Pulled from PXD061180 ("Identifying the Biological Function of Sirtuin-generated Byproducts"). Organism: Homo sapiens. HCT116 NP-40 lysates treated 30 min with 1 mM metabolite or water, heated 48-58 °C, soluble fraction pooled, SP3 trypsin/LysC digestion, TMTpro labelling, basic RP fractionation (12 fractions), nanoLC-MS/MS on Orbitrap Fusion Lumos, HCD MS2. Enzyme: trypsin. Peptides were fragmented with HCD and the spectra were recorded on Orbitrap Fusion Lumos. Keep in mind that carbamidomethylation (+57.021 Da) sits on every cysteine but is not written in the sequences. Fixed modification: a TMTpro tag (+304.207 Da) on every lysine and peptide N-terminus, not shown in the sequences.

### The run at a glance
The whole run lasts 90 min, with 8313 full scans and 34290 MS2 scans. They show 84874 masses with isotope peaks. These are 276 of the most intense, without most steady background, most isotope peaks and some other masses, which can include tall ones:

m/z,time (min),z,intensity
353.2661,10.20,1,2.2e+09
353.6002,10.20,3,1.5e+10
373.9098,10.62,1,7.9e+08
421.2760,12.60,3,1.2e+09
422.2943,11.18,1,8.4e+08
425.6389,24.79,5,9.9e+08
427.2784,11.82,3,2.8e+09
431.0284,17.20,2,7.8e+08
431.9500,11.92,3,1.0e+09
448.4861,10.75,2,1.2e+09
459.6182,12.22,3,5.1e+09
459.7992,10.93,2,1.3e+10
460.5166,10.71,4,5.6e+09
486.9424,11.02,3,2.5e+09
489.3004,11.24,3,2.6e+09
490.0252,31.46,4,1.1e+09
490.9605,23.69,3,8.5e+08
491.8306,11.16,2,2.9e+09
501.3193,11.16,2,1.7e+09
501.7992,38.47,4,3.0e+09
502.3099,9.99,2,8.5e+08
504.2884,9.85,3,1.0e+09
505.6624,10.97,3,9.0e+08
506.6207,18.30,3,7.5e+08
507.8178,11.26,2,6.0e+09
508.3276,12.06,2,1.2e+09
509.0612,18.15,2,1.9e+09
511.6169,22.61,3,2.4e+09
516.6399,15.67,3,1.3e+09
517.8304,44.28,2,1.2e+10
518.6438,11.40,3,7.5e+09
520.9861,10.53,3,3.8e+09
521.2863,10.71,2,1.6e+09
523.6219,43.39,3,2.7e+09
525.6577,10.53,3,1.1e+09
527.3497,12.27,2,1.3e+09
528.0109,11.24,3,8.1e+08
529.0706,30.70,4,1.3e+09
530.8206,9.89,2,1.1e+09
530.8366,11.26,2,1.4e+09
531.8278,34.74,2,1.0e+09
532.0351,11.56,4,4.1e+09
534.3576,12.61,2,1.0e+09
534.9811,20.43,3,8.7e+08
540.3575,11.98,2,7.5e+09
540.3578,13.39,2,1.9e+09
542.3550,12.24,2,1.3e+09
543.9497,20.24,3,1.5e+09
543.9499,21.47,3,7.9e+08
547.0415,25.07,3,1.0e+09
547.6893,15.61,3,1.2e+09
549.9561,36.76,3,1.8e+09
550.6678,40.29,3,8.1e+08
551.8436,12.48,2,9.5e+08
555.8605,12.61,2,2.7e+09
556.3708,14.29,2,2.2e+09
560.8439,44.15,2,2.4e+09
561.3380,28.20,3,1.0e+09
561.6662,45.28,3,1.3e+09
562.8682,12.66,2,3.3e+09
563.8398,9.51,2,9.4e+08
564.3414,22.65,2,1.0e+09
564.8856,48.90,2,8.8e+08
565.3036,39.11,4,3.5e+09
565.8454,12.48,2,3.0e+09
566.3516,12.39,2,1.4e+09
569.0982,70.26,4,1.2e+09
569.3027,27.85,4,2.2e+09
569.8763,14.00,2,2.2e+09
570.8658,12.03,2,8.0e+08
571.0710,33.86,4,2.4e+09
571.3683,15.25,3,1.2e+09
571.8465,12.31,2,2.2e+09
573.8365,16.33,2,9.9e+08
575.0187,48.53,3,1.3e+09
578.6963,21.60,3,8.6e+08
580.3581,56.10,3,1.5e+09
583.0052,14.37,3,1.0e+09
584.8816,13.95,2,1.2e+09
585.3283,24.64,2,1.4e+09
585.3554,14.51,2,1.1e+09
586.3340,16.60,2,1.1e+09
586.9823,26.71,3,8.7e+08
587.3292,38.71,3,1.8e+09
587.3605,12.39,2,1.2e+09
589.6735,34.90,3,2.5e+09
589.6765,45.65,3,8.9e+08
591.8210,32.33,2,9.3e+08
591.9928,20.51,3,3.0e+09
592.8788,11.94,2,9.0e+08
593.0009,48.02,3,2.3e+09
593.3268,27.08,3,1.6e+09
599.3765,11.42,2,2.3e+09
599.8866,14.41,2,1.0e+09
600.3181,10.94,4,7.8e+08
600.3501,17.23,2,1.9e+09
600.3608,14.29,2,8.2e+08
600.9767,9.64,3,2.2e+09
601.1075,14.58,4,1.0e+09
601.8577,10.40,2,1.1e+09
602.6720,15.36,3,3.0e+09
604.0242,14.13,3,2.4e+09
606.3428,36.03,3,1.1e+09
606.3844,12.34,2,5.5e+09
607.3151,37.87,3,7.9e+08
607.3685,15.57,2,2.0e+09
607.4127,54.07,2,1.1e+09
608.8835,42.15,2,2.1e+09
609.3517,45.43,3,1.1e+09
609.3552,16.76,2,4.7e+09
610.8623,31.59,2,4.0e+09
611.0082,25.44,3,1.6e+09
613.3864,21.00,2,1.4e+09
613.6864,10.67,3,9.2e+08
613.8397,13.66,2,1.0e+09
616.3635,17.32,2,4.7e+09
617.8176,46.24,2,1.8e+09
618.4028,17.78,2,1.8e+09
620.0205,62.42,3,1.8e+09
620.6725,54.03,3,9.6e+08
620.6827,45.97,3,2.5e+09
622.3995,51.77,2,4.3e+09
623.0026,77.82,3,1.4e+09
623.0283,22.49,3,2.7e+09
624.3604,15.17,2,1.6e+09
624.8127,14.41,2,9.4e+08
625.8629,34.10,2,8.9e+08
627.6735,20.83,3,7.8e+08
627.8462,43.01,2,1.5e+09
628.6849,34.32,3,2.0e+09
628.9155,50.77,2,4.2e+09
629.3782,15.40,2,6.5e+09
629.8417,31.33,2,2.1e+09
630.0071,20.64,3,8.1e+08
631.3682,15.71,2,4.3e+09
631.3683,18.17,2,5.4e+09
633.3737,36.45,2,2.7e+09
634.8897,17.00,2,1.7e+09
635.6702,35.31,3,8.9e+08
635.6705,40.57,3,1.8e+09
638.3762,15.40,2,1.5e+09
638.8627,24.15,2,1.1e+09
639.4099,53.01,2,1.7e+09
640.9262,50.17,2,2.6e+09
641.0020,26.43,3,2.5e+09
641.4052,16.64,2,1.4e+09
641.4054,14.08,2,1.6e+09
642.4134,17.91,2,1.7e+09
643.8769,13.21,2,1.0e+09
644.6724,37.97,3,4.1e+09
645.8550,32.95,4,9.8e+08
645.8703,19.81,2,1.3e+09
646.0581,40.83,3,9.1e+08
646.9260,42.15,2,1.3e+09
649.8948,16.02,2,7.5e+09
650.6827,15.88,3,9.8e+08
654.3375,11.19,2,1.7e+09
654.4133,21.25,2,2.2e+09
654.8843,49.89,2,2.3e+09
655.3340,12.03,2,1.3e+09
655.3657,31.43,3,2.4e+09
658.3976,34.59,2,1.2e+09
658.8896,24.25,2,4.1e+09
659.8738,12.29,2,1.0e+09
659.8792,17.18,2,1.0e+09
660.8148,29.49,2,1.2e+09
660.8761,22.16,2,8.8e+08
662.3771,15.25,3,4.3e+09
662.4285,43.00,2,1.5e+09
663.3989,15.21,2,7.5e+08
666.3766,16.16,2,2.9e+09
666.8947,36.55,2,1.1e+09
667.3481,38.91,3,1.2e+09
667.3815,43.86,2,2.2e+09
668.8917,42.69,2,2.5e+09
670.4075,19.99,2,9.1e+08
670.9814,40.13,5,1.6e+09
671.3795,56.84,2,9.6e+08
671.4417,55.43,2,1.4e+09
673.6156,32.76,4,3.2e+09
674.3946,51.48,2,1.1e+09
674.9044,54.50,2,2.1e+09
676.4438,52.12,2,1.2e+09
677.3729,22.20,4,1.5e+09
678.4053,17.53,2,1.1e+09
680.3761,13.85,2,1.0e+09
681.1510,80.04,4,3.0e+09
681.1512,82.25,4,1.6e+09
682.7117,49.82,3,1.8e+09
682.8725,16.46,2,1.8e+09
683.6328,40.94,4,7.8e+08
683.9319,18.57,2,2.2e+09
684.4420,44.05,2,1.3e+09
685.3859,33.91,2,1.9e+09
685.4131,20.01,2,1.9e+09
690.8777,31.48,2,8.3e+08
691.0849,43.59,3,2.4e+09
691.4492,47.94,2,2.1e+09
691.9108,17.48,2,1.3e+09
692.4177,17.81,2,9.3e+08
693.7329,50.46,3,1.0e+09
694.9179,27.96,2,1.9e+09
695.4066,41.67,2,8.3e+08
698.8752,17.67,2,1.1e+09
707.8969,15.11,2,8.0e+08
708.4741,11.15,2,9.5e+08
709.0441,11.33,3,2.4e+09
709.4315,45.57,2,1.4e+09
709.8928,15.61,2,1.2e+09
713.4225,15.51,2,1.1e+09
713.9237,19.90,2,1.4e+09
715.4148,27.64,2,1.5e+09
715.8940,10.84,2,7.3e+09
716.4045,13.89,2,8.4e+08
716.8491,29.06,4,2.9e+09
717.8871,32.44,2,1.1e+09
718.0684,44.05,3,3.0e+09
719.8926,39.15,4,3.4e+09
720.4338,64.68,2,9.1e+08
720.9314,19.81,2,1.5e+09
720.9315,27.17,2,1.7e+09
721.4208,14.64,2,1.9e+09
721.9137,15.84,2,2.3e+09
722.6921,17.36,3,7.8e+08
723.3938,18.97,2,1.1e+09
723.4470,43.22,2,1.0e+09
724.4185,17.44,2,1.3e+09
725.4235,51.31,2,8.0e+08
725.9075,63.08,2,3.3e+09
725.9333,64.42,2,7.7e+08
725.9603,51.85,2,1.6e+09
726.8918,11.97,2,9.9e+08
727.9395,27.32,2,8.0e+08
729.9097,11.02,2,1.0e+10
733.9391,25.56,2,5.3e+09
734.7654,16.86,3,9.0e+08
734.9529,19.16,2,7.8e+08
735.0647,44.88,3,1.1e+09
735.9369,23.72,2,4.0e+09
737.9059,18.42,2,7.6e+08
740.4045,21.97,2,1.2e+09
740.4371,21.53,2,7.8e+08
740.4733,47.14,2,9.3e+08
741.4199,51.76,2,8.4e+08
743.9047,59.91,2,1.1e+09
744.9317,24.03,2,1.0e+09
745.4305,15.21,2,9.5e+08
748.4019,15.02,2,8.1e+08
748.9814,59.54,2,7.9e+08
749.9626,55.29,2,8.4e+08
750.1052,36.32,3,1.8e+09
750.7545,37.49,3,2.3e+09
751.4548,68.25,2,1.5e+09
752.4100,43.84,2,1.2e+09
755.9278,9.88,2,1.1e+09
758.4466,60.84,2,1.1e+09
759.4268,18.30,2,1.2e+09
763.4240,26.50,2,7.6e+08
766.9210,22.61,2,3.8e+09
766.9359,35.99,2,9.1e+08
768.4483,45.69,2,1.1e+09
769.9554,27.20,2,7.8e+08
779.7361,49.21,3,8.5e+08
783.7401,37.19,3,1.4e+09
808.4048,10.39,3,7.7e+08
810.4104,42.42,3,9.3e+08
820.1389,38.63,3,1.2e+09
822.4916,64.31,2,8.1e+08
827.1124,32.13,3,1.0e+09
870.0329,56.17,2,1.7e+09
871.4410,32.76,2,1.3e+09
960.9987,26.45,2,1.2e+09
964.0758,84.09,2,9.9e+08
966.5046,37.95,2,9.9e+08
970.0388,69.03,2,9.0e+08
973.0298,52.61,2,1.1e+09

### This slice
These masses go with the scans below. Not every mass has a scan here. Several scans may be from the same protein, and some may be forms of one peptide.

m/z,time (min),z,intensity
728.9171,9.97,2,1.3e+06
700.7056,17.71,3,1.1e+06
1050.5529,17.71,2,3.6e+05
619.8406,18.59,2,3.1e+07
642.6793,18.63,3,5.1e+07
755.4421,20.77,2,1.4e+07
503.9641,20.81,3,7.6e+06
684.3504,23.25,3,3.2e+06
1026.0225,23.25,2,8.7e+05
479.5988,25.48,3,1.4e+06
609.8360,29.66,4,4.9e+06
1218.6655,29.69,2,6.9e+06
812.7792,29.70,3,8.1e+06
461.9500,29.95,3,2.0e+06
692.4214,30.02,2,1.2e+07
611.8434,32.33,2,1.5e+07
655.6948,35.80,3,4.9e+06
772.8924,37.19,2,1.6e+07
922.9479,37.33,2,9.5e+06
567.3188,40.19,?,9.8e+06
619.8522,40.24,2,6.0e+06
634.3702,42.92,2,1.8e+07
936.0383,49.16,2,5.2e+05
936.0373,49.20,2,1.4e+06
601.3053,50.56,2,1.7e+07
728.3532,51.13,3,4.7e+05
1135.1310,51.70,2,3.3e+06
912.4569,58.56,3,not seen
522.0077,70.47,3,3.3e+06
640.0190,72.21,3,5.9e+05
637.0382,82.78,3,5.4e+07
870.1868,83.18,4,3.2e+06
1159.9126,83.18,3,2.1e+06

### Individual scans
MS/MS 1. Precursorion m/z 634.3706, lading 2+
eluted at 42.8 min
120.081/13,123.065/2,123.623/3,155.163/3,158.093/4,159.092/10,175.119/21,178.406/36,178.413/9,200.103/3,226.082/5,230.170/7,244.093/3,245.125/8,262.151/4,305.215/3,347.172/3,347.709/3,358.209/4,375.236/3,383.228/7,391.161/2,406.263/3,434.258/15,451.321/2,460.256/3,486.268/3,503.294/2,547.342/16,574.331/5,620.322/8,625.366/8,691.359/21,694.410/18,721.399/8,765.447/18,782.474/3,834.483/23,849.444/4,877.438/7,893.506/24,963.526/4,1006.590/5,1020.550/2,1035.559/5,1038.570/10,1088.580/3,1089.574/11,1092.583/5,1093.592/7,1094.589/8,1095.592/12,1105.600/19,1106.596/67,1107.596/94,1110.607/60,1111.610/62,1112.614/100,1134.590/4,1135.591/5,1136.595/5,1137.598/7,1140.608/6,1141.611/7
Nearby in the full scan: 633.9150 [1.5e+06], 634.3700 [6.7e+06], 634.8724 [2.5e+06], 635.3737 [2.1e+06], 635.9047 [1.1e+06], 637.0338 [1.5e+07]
Annotated peaks: 120.081 immonium F, 158.093 y1-NH3, 175.119 y1, 245.125 y2-NH3, 262.151 y2, 305.215 intact tag, 347.172 int(FAQ), 358.209 y3-NH3, 375.236 y3, 406.263 a1, 434.258 b1, 460.256 int(IFAQ), 486.268 y4-NH3, 503.294 y4, 547.342 b2, 574.331 y5, 625.366 parent-H2O²⁺, 694.410 b3, 721.399 y6, 765.447 b4, 834.483 y7, 893.506 b5, 1006.590 b6
Match: EIFAQLSR
Est. probability: 0.99
Other contenders: none in contention

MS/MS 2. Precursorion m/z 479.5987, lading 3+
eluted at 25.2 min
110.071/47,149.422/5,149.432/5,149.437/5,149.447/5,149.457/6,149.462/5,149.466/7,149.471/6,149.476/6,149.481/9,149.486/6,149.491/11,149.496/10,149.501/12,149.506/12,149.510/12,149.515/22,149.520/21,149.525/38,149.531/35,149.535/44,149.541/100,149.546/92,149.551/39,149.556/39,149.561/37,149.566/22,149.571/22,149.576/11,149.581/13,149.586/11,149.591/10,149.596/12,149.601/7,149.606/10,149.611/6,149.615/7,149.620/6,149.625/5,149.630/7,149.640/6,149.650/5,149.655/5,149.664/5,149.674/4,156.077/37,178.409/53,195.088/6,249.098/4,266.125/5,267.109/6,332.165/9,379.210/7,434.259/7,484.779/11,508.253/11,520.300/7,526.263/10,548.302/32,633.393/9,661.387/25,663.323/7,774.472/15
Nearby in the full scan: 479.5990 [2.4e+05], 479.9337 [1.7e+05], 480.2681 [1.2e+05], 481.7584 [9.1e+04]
Annotated peaks: 110.071 immonium H, 156.077 y1, 266.125 int(HGA), 267.109 y2-H2O, 332.165 y6²⁺, 379.210 int(LHGA), 434.259 b1, 484.779 b6²⁺, 508.253 y5-H2O, 520.300 b7²⁺, 526.263 y5, 548.302 b2, 633.393 a3, 661.387 b3, 663.323 y6, 774.472 b4
Match: ENLLHGALEH
Est. probability: 0.99
Other contenders: none in contention

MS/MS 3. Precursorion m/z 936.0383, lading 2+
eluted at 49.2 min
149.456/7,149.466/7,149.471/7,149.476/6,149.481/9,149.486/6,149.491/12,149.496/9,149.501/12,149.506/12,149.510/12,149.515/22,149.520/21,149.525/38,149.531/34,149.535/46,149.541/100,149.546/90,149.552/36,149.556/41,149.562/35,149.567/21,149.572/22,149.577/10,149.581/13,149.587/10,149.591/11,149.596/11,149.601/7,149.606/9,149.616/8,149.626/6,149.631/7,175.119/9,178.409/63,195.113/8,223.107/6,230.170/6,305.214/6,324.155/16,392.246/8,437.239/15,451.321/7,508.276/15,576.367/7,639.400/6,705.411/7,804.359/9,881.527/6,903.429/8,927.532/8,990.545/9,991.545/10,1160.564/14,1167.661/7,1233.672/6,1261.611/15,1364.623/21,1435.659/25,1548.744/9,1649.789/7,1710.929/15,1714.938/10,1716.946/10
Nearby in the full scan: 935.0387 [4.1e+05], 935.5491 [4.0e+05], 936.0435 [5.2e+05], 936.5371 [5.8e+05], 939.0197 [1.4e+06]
Annotated peaks: 305.214 intact tag, 392.246 b1, 451.321 y1, 576.367 b3, 639.400 y3, 705.411 b4, 881.527 y5, 990.545 b7, 991.545 b7 13C
Match: SLAEGIDLETSK
Est. probability: 0.50
Other contenders: none in contention

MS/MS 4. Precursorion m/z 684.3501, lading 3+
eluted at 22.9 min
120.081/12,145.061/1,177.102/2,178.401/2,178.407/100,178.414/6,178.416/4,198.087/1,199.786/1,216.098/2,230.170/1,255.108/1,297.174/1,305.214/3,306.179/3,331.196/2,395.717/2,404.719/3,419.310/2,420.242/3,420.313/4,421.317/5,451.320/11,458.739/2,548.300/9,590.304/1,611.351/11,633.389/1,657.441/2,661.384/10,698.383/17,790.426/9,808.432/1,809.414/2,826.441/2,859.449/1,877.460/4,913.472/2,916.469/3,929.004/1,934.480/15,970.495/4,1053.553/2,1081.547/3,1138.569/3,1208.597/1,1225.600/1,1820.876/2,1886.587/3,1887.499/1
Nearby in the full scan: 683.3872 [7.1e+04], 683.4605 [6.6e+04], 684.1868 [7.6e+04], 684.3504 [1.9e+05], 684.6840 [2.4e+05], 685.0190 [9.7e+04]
Annotated peaks: 120.081 immonium F, 145.061 int(SG), 198.087 int(SQ-H2O), 216.098 int(SQ), 305.214 intact tag, 306.179 y2²⁺, 404.719 y4-H2O²⁺, 420.242 b1, 451.320 y1, 548.300 b2, 611.351 y2, 633.389 a3, 661.384 b3, 698.383 y3, 790.426 b4, 808.432 y4-H2O, 809.414 y4-NH3, 826.441 y4, 859.449 b5-H2O, 877.460 b5, 913.472 y5, 916.469 b6-H2O, 934.480 b6, 970.495 y6, 1053.553 a7, 1081.547 b7, 1138.569 b8, 1225.600 b9
Match: DQLESGFGSQSCK
Est. probability: 0.99
Other contenders: none in contention

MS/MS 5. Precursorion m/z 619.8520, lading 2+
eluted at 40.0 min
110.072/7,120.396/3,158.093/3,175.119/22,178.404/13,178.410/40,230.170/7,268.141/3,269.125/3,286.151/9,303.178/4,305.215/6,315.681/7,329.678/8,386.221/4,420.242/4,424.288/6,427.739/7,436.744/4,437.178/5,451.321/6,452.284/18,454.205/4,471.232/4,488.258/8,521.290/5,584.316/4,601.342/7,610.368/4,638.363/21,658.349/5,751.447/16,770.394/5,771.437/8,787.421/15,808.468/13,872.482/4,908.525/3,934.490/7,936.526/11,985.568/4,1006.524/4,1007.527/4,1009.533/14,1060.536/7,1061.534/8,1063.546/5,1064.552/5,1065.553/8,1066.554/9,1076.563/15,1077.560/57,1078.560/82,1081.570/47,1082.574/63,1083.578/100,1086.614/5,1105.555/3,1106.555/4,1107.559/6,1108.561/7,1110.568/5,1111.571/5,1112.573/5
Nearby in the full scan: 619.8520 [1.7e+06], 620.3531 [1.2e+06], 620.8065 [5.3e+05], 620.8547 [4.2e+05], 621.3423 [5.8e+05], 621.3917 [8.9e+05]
Annotated peaks: 158.093 y1-NH3, 175.119 y1, 286.151 y2-NH3, 303.178 y2, 305.215 intact tag, 424.288 a1, 452.284 b1, 471.232 y4-NH3, 488.258 y4, 584.316 y5-NH3, 601.342 y5, 610.368 a2, 638.363 b2, 751.447 b3, 770.394 y6-NH3, 787.421 y6, 808.468 b4, 936.526 b5
Match: FWLGQQR
Est. probability: 0.99
Other contenders: none in contention

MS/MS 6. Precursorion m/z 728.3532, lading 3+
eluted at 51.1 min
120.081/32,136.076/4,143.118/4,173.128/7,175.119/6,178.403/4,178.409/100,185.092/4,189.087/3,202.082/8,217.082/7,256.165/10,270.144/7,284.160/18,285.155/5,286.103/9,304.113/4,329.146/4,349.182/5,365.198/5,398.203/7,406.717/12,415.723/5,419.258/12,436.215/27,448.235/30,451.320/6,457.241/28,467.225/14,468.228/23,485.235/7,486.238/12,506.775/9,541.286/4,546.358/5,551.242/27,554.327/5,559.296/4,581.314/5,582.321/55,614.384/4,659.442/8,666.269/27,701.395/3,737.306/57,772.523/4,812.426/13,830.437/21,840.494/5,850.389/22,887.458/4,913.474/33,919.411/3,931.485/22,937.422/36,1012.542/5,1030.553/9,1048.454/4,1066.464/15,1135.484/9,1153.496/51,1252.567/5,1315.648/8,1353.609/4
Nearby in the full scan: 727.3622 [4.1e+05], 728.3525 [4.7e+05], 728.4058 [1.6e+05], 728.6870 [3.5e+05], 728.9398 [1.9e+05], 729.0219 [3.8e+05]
Annotated peaks: 120.081 immonium F, 136.076 immonium Y, 175.119 y1, 189.087 int(SE-CO), 217.082 int(SE), 286.103 int(SES-H2O), 304.113 int(SES), 349.182 y3, 419.258 b1, 436.215 y4, 551.242 y5, 554.327 a2, 582.321 b2, 666.269 y6, 701.395 a3, 737.306 y7, 812.426 b4-H2O, 830.437 b4, 850.389 y8, 913.474 b5-H2O, 919.411 y9-H2O, 931.485 b5, 937.422 y9, 1012.542 b6-H2O, 1030.553 b6, 1048.454 y10-H2O, 1066.464 y10, 1135.484 y11-H2O, 1153.496 y11, 1252.567 y12, 1315.648 b9-H2O, 1353.609 y13
Match: NYFTTVSESLADDSSSR
Est. probability: 0.99
Other contenders: none in contention

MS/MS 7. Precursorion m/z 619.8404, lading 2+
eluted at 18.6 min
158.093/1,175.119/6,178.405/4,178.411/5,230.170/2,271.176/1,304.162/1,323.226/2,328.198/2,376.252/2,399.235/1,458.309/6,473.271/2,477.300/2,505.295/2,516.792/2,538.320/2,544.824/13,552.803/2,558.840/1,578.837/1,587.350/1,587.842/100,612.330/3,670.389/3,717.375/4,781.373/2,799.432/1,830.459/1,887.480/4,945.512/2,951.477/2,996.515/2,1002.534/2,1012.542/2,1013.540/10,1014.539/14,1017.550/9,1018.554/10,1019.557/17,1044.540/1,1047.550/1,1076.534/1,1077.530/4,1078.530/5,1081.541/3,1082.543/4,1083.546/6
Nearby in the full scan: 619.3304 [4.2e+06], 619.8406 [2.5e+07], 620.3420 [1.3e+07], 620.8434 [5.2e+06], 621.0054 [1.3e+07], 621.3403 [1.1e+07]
Annotated peaks: 158.093 y1-NH3, 175.119 y1, 271.176 y2-NH3, 328.198 y3-NH3, 376.252 b1, 458.309 y4, 477.300 a2, 505.295 b2, 587.350 y5, 587.842 parent-CH4SO²⁺, 670.389 y6-CH4SO, 717.375 b4-CH4SO, 781.373 b4, 799.432 y7-CH4SO, 830.459 b5-CH4SO, 887.480 b6-CH4SO, 951.477 b6
Match: AEM(+15.99)ELGLR
Est. probability: 0.90
Other contenders: none in contention

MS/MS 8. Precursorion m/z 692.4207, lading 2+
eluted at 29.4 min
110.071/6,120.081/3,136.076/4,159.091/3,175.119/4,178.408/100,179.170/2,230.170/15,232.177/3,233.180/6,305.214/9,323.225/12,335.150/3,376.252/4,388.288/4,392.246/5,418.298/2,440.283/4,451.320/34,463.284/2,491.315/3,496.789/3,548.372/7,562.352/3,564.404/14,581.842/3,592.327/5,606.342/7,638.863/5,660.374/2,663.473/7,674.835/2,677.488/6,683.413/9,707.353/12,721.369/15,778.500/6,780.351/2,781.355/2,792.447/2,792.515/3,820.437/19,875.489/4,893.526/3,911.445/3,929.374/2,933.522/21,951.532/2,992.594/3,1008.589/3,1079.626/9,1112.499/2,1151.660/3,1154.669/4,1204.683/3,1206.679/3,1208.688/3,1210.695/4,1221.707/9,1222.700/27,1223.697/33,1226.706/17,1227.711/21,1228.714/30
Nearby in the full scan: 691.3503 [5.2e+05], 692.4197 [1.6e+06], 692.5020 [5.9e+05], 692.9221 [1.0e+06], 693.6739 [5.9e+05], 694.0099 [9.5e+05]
Annotated peaks: 305.214 intact tag, 376.252 b1, 451.320 y1, 463.284 b2, 564.404 y2, 592.327 b3, 663.473 y3, 683.413 parent-H2O²⁺, 721.369 b4, 792.447 a5, 792.515 y4, 820.437 b5, 933.522 b6, 1008.589 y6
Match: ASEEVLK
Est. probability: 0.98
Other contenders: none in contention

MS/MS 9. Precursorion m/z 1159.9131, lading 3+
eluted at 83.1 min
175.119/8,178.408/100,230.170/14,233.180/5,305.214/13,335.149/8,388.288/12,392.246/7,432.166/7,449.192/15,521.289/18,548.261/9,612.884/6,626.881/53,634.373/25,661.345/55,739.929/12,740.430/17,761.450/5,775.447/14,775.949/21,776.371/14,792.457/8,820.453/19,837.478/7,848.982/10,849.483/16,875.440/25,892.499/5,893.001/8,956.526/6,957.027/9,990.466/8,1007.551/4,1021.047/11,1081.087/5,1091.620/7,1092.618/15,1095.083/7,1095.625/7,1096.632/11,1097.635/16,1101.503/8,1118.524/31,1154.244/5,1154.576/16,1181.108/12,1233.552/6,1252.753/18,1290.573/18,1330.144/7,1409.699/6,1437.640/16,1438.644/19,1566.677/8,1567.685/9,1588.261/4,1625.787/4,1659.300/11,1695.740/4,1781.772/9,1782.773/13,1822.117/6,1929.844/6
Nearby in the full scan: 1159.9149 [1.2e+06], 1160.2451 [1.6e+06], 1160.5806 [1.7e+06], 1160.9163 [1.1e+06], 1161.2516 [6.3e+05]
Annotated peaks: 175.119 y1, 305.214 intact tag, 335.149 y2, 392.246 b1, 432.166 y3-NH3, 449.192 y3, 521.289 b2, 548.261 y4, 626.881 b5²⁺, 634.373 b3, 661.345 y5, 739.929 b7²⁺, 740.430 b7²⁺ 13C, 775.447 b8²⁺, 775.949 b8²⁺ 13C, 776.371 y6, 792.457 a4, 820.453 b4, 848.982 b9²⁺, 849.483 b9²⁺ 13C, 875.440 y7, 892.499 b10²⁺, 893.001 b10²⁺ 13C, 956.526 b11²⁺, 957.027 b11²⁺ 13C, 990.466 y8, 1021.047 b12²⁺, 1101.503 y9-NH3, 1118.524 y9, 1154.244 parent-NH3³⁺, 1154.576 parent-NH3³⁺ 13C, 1233.552 y10, 1252.753 b5, 1290.573 y11, 1437.640 y12, 1438.644 y12 13C, 1566.677 y13, 1567.685 y13 13C, 1781.772 y15, 1782.773 y15 13C
Match: SELWKPEAFSQEFGDQDVDLVNCR
Est. probability: 0.99
Other contenders: none in contention

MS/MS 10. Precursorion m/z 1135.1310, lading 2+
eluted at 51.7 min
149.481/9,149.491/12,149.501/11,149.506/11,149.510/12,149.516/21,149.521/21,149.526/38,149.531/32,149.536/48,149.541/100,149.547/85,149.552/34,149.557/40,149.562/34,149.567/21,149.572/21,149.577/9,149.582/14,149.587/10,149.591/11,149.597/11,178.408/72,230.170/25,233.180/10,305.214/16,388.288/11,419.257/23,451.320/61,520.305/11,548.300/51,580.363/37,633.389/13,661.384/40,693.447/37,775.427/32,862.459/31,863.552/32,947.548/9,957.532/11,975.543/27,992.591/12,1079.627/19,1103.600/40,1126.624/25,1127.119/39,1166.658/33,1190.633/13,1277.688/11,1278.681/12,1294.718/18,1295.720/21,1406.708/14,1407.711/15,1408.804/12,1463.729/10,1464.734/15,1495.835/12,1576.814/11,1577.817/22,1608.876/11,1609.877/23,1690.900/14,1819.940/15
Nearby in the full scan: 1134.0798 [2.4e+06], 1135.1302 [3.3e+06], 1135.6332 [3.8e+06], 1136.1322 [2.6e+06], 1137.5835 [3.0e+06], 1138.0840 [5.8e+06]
Annotated peaks: 305.214 intact tag, 419.257 b1, 451.320 y1, 520.305 a2, 548.300 b2, 580.363 y2, 633.389 a3, 661.384 b3, 693.447 y3, 775.427 b4, 862.459 b5, 863.552 y5, 947.548 a6, 957.532 b6-H2O, 975.543 b6, 992.591 y6, 1079.627 y7, 1103.600 b7, 1126.624 parent-NH3²⁺, 1127.119 parent-NH3²⁺ 13C, 1166.658 y8, 1190.633 b8, 1294.718 y9, 1295.720 y9 13C, 1406.708 b10, 1407.711 b10 13C, 1463.729 b11, 1464.734 b11 13C, 1576.814 b12, 1608.876 y12
Match: NEINSLQSSEGLLEK
Est. probability: 0.99
Other contenders: none in contention

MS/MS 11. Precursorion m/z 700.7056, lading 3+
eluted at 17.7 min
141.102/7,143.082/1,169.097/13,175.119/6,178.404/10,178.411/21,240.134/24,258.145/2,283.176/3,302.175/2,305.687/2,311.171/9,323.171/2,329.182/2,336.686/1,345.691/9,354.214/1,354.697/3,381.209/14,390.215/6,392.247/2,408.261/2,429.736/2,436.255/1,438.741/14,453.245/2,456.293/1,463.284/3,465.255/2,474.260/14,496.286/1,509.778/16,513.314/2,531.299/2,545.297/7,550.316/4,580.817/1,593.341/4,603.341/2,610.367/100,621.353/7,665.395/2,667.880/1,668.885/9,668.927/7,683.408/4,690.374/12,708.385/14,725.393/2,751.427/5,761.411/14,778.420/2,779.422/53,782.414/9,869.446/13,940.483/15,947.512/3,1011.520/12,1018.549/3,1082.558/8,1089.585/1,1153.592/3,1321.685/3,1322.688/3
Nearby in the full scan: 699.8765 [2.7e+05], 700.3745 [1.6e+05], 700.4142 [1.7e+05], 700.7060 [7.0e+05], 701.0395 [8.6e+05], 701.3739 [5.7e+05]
Annotated peaks: 141.102 int(AP-CO), 143.082 int(AA), 169.097 int(AP), 175.119 y1, 240.134 int(APA), 305.687 y6²⁺, 311.171 int(APAA), 323.171 int(PGPA), 392.247 b1, 436.255 int(PGPAL), 453.245 int(PAAAAA), 456.293 y4, 463.284 b2, 496.286 y5-NH3, 513.314 y5, 550.316 b3, 593.341 y6-NH3, 603.341 b4-H2O, 610.367 y6, 621.353 b4, 690.374 b5-H2O, 708.385 b5, 725.393 y7, 751.427 a6, 761.411 b6-H2O, 779.422 b6, 782.414 y8, 869.446 y9, 940.483 y10, 947.512 b8, 1011.520 y11, 1018.549 b9, 1082.558 y12, 1089.585 b10, 1153.592 y13, 1321.685 y15, 1322.688 y15 13C
Match: SASASAPAAAAASGDPGPALR
Est. probability: 0.99
Other contenders: none in contention

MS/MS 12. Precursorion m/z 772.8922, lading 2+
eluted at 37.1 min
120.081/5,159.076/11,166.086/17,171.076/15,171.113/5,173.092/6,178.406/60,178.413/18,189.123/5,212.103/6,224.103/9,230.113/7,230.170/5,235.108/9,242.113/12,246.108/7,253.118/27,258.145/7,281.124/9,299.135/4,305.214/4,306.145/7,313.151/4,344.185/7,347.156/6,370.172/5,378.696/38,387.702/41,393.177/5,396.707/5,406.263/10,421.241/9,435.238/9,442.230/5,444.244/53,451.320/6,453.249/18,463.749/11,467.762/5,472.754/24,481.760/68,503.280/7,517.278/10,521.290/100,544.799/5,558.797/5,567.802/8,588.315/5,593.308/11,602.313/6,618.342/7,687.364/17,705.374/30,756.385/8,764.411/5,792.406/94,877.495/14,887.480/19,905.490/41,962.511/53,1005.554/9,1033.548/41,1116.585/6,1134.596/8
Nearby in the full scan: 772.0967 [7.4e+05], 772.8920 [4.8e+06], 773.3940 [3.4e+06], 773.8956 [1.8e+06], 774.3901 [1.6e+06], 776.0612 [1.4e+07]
Annotated peaks: 120.081 immonium F, 159.076 int(SA), 166.086 y1, 171.113 int(LG), 173.092 int(AT), 212.103 int(GAT-H2O), 230.113 int(GAT), 235.108 y2-H2O, 246.108 int(SAS), 253.118 y2, 258.145 int(SLG), 305.214 intact tag, 306.145 y3-H2O, 347.156 int(TSAS), 393.177 y4-H2O, 406.263 b1, 442.230 int(PSSLG), 503.280 b2-H2O, 521.290 b2, 618.342 b3, 687.364 b4-H2O, 705.374 b4, 764.411 a5, 792.406 b5, 877.495 a6, 887.480 b6-H2O, 905.490 b6, 962.511 b7, 1005.554 a8, 1033.548 b8, 1116.585 b9-H2O, 1134.596 b9
Match: TDPSSLGATSASF
Est. probability: 0.99
Other contenders: none in contention

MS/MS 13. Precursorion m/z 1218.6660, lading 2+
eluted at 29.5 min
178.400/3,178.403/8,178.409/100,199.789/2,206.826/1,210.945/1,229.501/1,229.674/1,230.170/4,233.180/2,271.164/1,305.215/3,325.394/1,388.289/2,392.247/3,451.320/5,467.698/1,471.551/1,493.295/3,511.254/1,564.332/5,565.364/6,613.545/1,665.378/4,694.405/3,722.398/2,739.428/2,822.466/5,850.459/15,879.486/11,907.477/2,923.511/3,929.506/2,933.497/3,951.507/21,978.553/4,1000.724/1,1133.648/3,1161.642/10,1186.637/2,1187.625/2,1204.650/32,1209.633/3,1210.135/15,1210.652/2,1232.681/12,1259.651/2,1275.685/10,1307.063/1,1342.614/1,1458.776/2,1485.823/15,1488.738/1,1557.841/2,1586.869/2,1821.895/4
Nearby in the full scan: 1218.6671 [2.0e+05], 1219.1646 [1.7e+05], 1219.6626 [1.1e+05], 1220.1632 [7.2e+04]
Annotated peaks: 305.215 intact tag, 392.247 b1, 451.320 y1, 493.295 b2, 511.254 int(PEVGGA), 564.332 b3, 565.364 y2, 665.378 b4, 694.405 y3, 722.398 b5, 822.466 y5, 850.459 b6, 879.486 y6, 923.511 a7, 933.497 b7-H2O, 951.507 b7, 978.553 y7, 1133.648 a9, 1161.642 b9, 1186.637 y9-H2O, 1187.625 y9-NH3, 1204.650 y9, 1232.681 b10, 1275.685 y10, 1458.776 b12, 1485.823 y12, 1557.841 b13, 1586.869 y13
Match: STATGQTPLAPEVGGAENK
Est. probability: 0.99
Other contenders: none in contention

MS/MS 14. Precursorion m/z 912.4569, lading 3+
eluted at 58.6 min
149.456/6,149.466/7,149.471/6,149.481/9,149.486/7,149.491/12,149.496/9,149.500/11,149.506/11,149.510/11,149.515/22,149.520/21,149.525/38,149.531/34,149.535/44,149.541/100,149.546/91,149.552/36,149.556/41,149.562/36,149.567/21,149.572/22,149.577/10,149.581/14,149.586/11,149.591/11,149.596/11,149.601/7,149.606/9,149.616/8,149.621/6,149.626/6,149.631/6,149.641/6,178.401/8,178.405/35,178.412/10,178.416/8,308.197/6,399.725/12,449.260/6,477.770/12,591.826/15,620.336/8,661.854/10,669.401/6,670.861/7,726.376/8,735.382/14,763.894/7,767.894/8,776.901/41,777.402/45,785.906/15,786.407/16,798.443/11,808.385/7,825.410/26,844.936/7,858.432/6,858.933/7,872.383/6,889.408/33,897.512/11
Annotated peaks: 308.197 int(LPP), 399.725 b4²⁺, 449.260 b5²⁺, 477.770 b6²⁺, 591.826 b8²⁺, 620.336 b9²⁺, 661.854 b10-H2O²⁺, 669.401 b3, 670.861 b10²⁺, 726.376 b11-H2O²⁺, 735.382 b11²⁺, 776.901 b12-H2O²⁺, 777.402 b12-H2O²⁺ 13C, 785.906 b12²⁺, 786.407 b12²⁺ 13C, 798.443 b4, 825.410 y8-CH4SO, 858.432 b13-H2O²⁺, 858.933 b13-H2O²⁺ 13C, 872.383 y8-NH3, 889.408 y8, 897.512 b5
Match: QVHEVGLDGTETYLPPLSM(+15.99)SQN
Est. probability: 0.85
Other contenders: none in contention

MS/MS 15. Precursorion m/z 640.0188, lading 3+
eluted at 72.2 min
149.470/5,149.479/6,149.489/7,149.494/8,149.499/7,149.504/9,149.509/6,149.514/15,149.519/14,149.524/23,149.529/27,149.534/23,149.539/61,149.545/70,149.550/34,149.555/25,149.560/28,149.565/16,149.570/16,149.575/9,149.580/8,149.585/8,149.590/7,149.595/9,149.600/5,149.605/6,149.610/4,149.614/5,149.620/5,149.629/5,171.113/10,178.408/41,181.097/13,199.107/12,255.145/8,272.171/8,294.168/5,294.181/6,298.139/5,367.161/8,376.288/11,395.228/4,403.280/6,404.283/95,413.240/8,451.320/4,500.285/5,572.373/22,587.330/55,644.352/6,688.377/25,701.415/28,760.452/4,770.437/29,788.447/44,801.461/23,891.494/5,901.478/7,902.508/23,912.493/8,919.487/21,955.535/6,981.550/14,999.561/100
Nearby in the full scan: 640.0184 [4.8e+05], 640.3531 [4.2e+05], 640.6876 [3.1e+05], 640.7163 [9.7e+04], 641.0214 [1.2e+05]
Annotated peaks: 171.113 int(PT-CO), 181.097 int(PT-H2O), 199.107 int(PT), 255.145 y2-NH3, 272.171 y2, 294.168 y5²⁺, 298.139 int(PAE), 376.288 a1, 404.283 b1, 413.240 int(PTLT), 500.285 y9²⁺, 572.373 b3, 587.330 y5, 688.377 y6, 701.415 b4, 760.452 a5, 770.437 b5-H2O, 788.447 b5, 801.461 y7, 891.494 a6, 901.478 b6-H2O, 902.508 y8, 919.487 b6, 981.550 y9-H2O, 999.561 y9
Match: VPAESMPTLTPAFPR
Est. probability: 0.99
Other contenders: none in contention

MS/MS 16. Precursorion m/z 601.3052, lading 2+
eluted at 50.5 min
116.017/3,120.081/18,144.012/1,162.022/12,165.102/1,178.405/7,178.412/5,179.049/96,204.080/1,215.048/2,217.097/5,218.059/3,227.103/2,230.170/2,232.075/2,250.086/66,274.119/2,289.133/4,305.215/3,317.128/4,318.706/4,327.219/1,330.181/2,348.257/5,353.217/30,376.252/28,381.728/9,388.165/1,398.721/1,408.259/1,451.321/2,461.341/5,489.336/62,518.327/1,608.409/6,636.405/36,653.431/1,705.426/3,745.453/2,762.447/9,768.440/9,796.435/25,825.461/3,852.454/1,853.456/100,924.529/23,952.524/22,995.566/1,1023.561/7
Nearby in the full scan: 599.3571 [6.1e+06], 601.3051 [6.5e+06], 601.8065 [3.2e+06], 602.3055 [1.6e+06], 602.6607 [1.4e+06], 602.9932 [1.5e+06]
Annotated peaks: 120.081 immonium F, 179.049 y1, 218.059 int(CG), 232.075 y2-H2O, 250.086 y2, 305.215 intact tag, 317.128 int(CGV), 348.257 a1, 376.252 b1, 388.165 y4-H2O, 461.341 a2, 489.336 b2, 608.409 a3, 636.405 b3, 768.440 a4, 796.435 b4, 825.461 a5, 853.456 b5, 924.529 a6, 952.524 b6, 995.566 a7, 1023.561 b7
Match: ALFCGVAC
Est. probability: 0.99
Other contenders: none in contention

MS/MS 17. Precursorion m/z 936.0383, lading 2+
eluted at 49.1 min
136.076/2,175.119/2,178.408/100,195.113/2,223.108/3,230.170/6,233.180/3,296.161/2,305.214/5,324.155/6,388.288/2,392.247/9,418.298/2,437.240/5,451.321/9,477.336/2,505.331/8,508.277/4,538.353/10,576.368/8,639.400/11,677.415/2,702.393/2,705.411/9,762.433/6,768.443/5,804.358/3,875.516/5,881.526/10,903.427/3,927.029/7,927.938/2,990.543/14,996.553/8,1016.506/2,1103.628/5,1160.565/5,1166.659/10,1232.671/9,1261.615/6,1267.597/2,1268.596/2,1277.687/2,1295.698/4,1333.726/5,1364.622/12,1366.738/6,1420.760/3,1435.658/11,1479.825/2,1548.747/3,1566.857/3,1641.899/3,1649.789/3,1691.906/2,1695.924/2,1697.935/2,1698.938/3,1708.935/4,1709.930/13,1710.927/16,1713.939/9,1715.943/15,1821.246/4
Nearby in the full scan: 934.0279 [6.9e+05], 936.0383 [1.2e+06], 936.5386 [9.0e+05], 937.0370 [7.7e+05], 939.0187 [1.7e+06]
Annotated peaks: 305.214 intact tag, 392.247 b1, 451.321 y1, 477.336 a2, 505.331 b2, 538.353 y2, 576.368 b3, 639.400 y3, 677.415 a4, 705.411 b4, 762.433 b5, 768.443 y4, 875.516 b6, 881.526 y5, 927.029 parent-H2O²⁺, 990.543 b7, 996.553 y6, 1103.628 b8, 1166.659 y8, 1232.671 b9, 1277.687 y9-H2O, 1295.698 y9, 1333.726 b10, 1366.738 y10, 1420.760 b11, 1479.825 y11
Match: SLAEGIDLETSK
Est. probability: 0.99
Other contenders: none in contention

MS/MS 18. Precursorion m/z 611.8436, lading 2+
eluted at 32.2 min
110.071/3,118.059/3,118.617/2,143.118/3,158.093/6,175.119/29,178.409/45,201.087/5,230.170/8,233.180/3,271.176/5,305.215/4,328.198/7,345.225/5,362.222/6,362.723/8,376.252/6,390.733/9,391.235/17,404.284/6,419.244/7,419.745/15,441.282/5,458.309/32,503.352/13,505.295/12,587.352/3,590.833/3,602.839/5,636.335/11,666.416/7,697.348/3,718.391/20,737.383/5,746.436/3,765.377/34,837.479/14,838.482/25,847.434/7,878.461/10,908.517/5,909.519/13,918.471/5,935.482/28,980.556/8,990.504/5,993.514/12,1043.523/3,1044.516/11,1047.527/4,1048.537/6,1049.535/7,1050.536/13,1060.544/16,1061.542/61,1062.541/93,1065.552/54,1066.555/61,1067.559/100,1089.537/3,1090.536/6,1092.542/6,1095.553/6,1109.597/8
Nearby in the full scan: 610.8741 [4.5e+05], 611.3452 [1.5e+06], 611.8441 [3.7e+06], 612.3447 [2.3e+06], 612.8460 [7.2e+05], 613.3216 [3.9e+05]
Compared with scan 7, this peptide measures about 15.99 Da lighter. Shared peaks include scan 7's b1, b2, y1, y4 and y5. Shifted by that mass: that scan's b4 to 765.377, b6 to 935.482.
Annotated peaks: 158.093 y1-NH3, 175.119 y1, 271.176 y2-NH3, 305.215 intact tag, 328.198 y3-NH3, 345.225 y3, 376.252 b1, 441.282 y4-NH3, 458.309 y4, 505.295 b2, 587.352 y5, 602.839 parent-H2O²⁺, 636.335 b3, 718.391 y6, 737.383 a4, 765.377 b4, 847.434 y7, 878.461 b5, 935.482 b6
Match: AEMELGLR
Est. probability: 0.99
Other contenders: none in contention

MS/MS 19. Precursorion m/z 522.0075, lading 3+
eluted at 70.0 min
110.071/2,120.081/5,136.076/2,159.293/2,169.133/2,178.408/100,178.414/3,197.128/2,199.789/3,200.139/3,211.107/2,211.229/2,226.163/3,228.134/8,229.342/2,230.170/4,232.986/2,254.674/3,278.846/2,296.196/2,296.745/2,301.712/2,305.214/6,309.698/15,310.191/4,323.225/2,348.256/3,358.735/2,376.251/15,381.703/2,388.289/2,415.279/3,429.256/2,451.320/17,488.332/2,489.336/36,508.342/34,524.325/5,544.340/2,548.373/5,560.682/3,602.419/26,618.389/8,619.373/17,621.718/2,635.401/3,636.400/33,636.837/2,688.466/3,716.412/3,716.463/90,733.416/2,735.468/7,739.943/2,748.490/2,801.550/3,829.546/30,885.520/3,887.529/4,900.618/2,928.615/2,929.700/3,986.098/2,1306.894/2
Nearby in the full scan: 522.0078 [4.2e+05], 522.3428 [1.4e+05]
Annotated peaks: 200.139 int(IN-CO), 226.163 y1²⁺, 228.134 int(IN), 254.674 y2²⁺, 305.214 intact tag, 310.191 y3-NH3²⁺, 348.256 a1, 376.251 b1, 451.320 y1, 489.336 b2, 508.342 y2, 602.419 b3, 618.389 y3-H2O, 619.373 y3-NH3, 636.400 y3, 688.466 a4, 716.463 b4, 735.468 y4, 801.550 a5, 829.546 b5, 900.618 a6, 928.615 b6
Match: ALINLVQGK
Est. probability: 0.99
Other contenders: none in contention

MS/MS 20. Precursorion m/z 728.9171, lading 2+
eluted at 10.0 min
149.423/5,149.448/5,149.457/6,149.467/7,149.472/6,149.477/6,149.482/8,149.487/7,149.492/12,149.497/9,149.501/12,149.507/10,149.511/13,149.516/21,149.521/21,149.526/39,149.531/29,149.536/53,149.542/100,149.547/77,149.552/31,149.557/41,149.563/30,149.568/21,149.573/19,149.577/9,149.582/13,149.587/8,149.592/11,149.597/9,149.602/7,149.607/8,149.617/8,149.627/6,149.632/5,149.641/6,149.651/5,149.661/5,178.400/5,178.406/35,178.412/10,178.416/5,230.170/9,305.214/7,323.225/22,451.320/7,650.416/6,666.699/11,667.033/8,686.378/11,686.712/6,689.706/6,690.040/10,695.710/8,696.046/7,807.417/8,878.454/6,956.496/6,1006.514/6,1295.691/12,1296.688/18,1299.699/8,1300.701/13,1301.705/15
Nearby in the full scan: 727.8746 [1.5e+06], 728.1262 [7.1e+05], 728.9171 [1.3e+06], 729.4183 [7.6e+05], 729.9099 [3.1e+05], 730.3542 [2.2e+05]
Annotated peaks: no ion series assigned
Match: unknown

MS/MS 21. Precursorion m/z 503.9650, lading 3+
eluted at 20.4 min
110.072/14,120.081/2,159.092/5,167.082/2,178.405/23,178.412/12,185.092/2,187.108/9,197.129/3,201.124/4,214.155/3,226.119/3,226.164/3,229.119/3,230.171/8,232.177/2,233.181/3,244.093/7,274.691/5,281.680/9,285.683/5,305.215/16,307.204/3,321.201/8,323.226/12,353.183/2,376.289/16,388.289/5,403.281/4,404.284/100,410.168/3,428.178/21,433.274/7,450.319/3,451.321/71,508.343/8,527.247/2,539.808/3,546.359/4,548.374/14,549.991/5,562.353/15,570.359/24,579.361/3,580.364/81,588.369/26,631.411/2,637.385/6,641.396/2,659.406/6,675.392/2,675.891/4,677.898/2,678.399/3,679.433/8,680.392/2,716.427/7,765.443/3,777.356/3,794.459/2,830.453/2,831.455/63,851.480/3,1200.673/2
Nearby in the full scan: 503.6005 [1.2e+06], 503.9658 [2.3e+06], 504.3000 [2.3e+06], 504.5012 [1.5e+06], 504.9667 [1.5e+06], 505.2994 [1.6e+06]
Annotated peaks: 167.082 int(PS-H2O), 185.092 int(PS), 201.124 int(VE-CO), 226.164 y1²⁺, 229.119 int(VE), 244.093 int(AGD), 281.680 y2-H2O²⁺, 305.215 intact tag, 376.289 a1, 404.284 b1, 428.178 int(PSAGD), 451.321 y1, 527.247 int(PSAGDV), 562.353 y2-H2O, 570.359 b3-H2O, 580.364 y2, 588.369 b3, 631.411 a4, 641.396 b4-H2O, 659.406 b4, 679.433 y3, 716.427 b5, 794.459 y4, 831.455 b6, 851.480 y5
Match: VPSAGDVEK
Est. probability: 0.99
Other contenders: none in contention

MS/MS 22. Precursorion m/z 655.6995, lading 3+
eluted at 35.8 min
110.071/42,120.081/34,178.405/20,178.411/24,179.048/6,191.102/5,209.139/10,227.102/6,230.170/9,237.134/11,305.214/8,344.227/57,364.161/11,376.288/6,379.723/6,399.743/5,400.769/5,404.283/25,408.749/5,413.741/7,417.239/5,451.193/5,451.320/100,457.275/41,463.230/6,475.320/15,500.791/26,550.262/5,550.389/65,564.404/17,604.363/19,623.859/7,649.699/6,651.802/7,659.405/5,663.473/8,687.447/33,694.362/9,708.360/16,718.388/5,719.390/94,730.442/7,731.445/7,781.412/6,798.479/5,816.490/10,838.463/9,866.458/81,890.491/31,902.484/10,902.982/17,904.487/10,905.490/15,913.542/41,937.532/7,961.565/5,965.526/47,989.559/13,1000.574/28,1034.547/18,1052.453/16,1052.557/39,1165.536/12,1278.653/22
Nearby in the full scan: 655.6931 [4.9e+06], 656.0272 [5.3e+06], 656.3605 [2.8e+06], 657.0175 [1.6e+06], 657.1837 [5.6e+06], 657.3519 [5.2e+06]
Annotated peaks: 110.071 immonium H, 120.081 immonium F, 209.139 int(HV-CO), 227.102 int(PE), 237.134 int(HV), 305.214 intact tag, 344.227 y3²⁺, 364.161 int(PEH), 376.288 a1, 399.743 y4-H2O²⁺, 404.283 b1, 408.749 y4²⁺, 451.193 int(SPEH), 451.320 y1, 457.275 y5²⁺, 463.230 int(PEHV), 475.320 b2, 500.791 y6²⁺, 550.389 y2, 604.363 b3, 623.859 y8²⁺, 649.699 parent-H2O³⁺, 687.447 y3, 708.360 b10²⁺, 719.390 b4, 781.412 y11²⁺, 798.479 y4-H2O, 816.490 y4, 838.463 a5, 866.458 b5, 913.542 y5, 937.532 a6, 965.526 b6, 1000.574 y6, 1034.547 b7-H2O, 1052.557 b7, 1278.653 b9
Match: VAEDFVSPEHVK
Est. probability: 0.90
Other contenders: none in contention

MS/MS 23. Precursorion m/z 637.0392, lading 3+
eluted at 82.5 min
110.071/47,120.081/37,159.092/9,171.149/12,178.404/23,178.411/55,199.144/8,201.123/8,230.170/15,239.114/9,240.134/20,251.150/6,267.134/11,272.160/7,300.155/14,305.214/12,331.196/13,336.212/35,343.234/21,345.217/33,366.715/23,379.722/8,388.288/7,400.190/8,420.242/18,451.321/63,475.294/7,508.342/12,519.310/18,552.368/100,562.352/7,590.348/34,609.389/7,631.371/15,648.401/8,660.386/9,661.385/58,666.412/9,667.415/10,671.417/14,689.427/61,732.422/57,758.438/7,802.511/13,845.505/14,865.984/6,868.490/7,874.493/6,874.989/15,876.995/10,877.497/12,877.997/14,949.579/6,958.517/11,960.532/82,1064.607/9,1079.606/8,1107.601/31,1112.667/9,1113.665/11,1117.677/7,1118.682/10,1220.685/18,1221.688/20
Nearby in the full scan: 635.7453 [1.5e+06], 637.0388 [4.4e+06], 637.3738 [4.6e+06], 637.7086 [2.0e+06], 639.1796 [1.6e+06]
Annotated peaks: 110.071 immonium H, 120.081 immonium F, 239.114 int(HT), 251.150 int(LH), 300.155 int(ALD), 305.214 intact tag, 336.212 y3-H2O²⁺, 345.217 y3²⁺, 420.242 b1, 451.321 y1, 475.294 y5²⁺, 519.310 b2, 552.368 y2, 562.352 a3, 590.348 b3, 660.386 y9²⁺, 661.385 b4, 671.417 y3-H2O, 689.427 y3, 732.422 b5, 802.511 y4, 845.505 b6, 949.579 y5, 960.532 b7, 1064.607 y6, 1079.606 a8, 1107.601 b8, 1220.685 b9, 1221.688 b9 13C
Match: DVAAALDFLHTK
Est. probability: 0.99
Other contenders: none in contention

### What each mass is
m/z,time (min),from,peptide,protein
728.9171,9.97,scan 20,not assigned,-
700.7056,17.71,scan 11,SASASAPAAAAASGDPGPALR,KDM3B
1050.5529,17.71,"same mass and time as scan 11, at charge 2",SASASAPAAAAASGDPGPALR,KDM3B
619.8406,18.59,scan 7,AEM(+15.99)ELGLR,HK1
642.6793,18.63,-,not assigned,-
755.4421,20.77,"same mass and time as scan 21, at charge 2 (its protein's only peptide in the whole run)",VPSAGDVEK,TOMM34 (rests on one peptide)
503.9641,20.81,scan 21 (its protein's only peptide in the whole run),VPSAGDVEK,TOMM34 (rests on one peptide)
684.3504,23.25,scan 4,DQLESGFGSQSCK,FER
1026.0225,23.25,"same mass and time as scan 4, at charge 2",DQLESGFGSQSCK,FER
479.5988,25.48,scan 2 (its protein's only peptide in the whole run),ENLLHGALEH,POLG2 (rests on one peptide)
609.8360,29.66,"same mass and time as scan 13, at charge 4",STATGQTPLAPEVGGAENK,KDM3B
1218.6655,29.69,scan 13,STATGQTPLAPEVGGAENK,KDM3B
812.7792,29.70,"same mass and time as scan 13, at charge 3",STATGQTPLAPEVGGAENK,KDM3B
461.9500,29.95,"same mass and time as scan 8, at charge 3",ASEEVLK,NUP50
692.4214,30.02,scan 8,ASEEVLK,NUP50
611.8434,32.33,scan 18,AEMELGLR,HK1
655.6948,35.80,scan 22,VAEDFVSPEHVK,KDM3B (or a close relative)
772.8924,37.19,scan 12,TDPSSLGATSASF,NUP50
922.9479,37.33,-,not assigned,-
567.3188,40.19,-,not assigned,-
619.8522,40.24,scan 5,FWLGQQR,MED14
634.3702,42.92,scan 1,EIFAQLSR,MED17
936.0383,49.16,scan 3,SLAEGIDLETSK (uncertain),"KDM3B, if the peptide is right"
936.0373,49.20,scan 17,SLAEGIDLETSK,KDM3B
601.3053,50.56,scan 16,ALFCGVAC,EXOSC5
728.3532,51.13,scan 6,NYFTTVSESLADDSSSR,KDM3B
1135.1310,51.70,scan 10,NEINSLQSSEGLLEK,MED17
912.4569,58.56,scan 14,QVHEVGLDGTETYLPPLSM(+15.99)SQN,MED17
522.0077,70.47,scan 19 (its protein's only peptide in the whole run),ALINLVQGK,FANCB (rests on one peptide)
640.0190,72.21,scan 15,VPAESMPTLTPAFPR,KDM3B
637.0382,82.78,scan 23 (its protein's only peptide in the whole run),DVAAALDFLHTK,MKNK1 (rests on one peptide)
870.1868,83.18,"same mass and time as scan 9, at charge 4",SELWKPEAFSQEFGDQDVDLVNCR,KDM3B
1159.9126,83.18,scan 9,SELWKPEAFSQEFGDQDVDLVNCR,KDM3B

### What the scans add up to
- Scans 1, 10 and 14: 3 peptides of Mediator of RNA polymerase II transcription subunit 17 (MED17, Q9NVC6). These scans cover residues 18-39, 306-313 and 416-430 of its 651 residues.
- Scans 6, 9, 11, 13, 15, 17 and 22: 7 peptides of Lysine-specific demethylase 3B (KDM3B, Q7LBC6). These scans cover residues 23-43, 386-404, 538-554, 593-607, 977-988, 1426-1449 and 1700-1711 of its 1761 residues. 1 of the peptides could also come from a close relative. Scan 3 may belong here too.
- Scans 8 and 12: 2 peptides of Nuclear pore complex protein Nup50 (NUP50, Q9UKX7). These scans cover residues 30-36 and 259-271 of its 468 residues.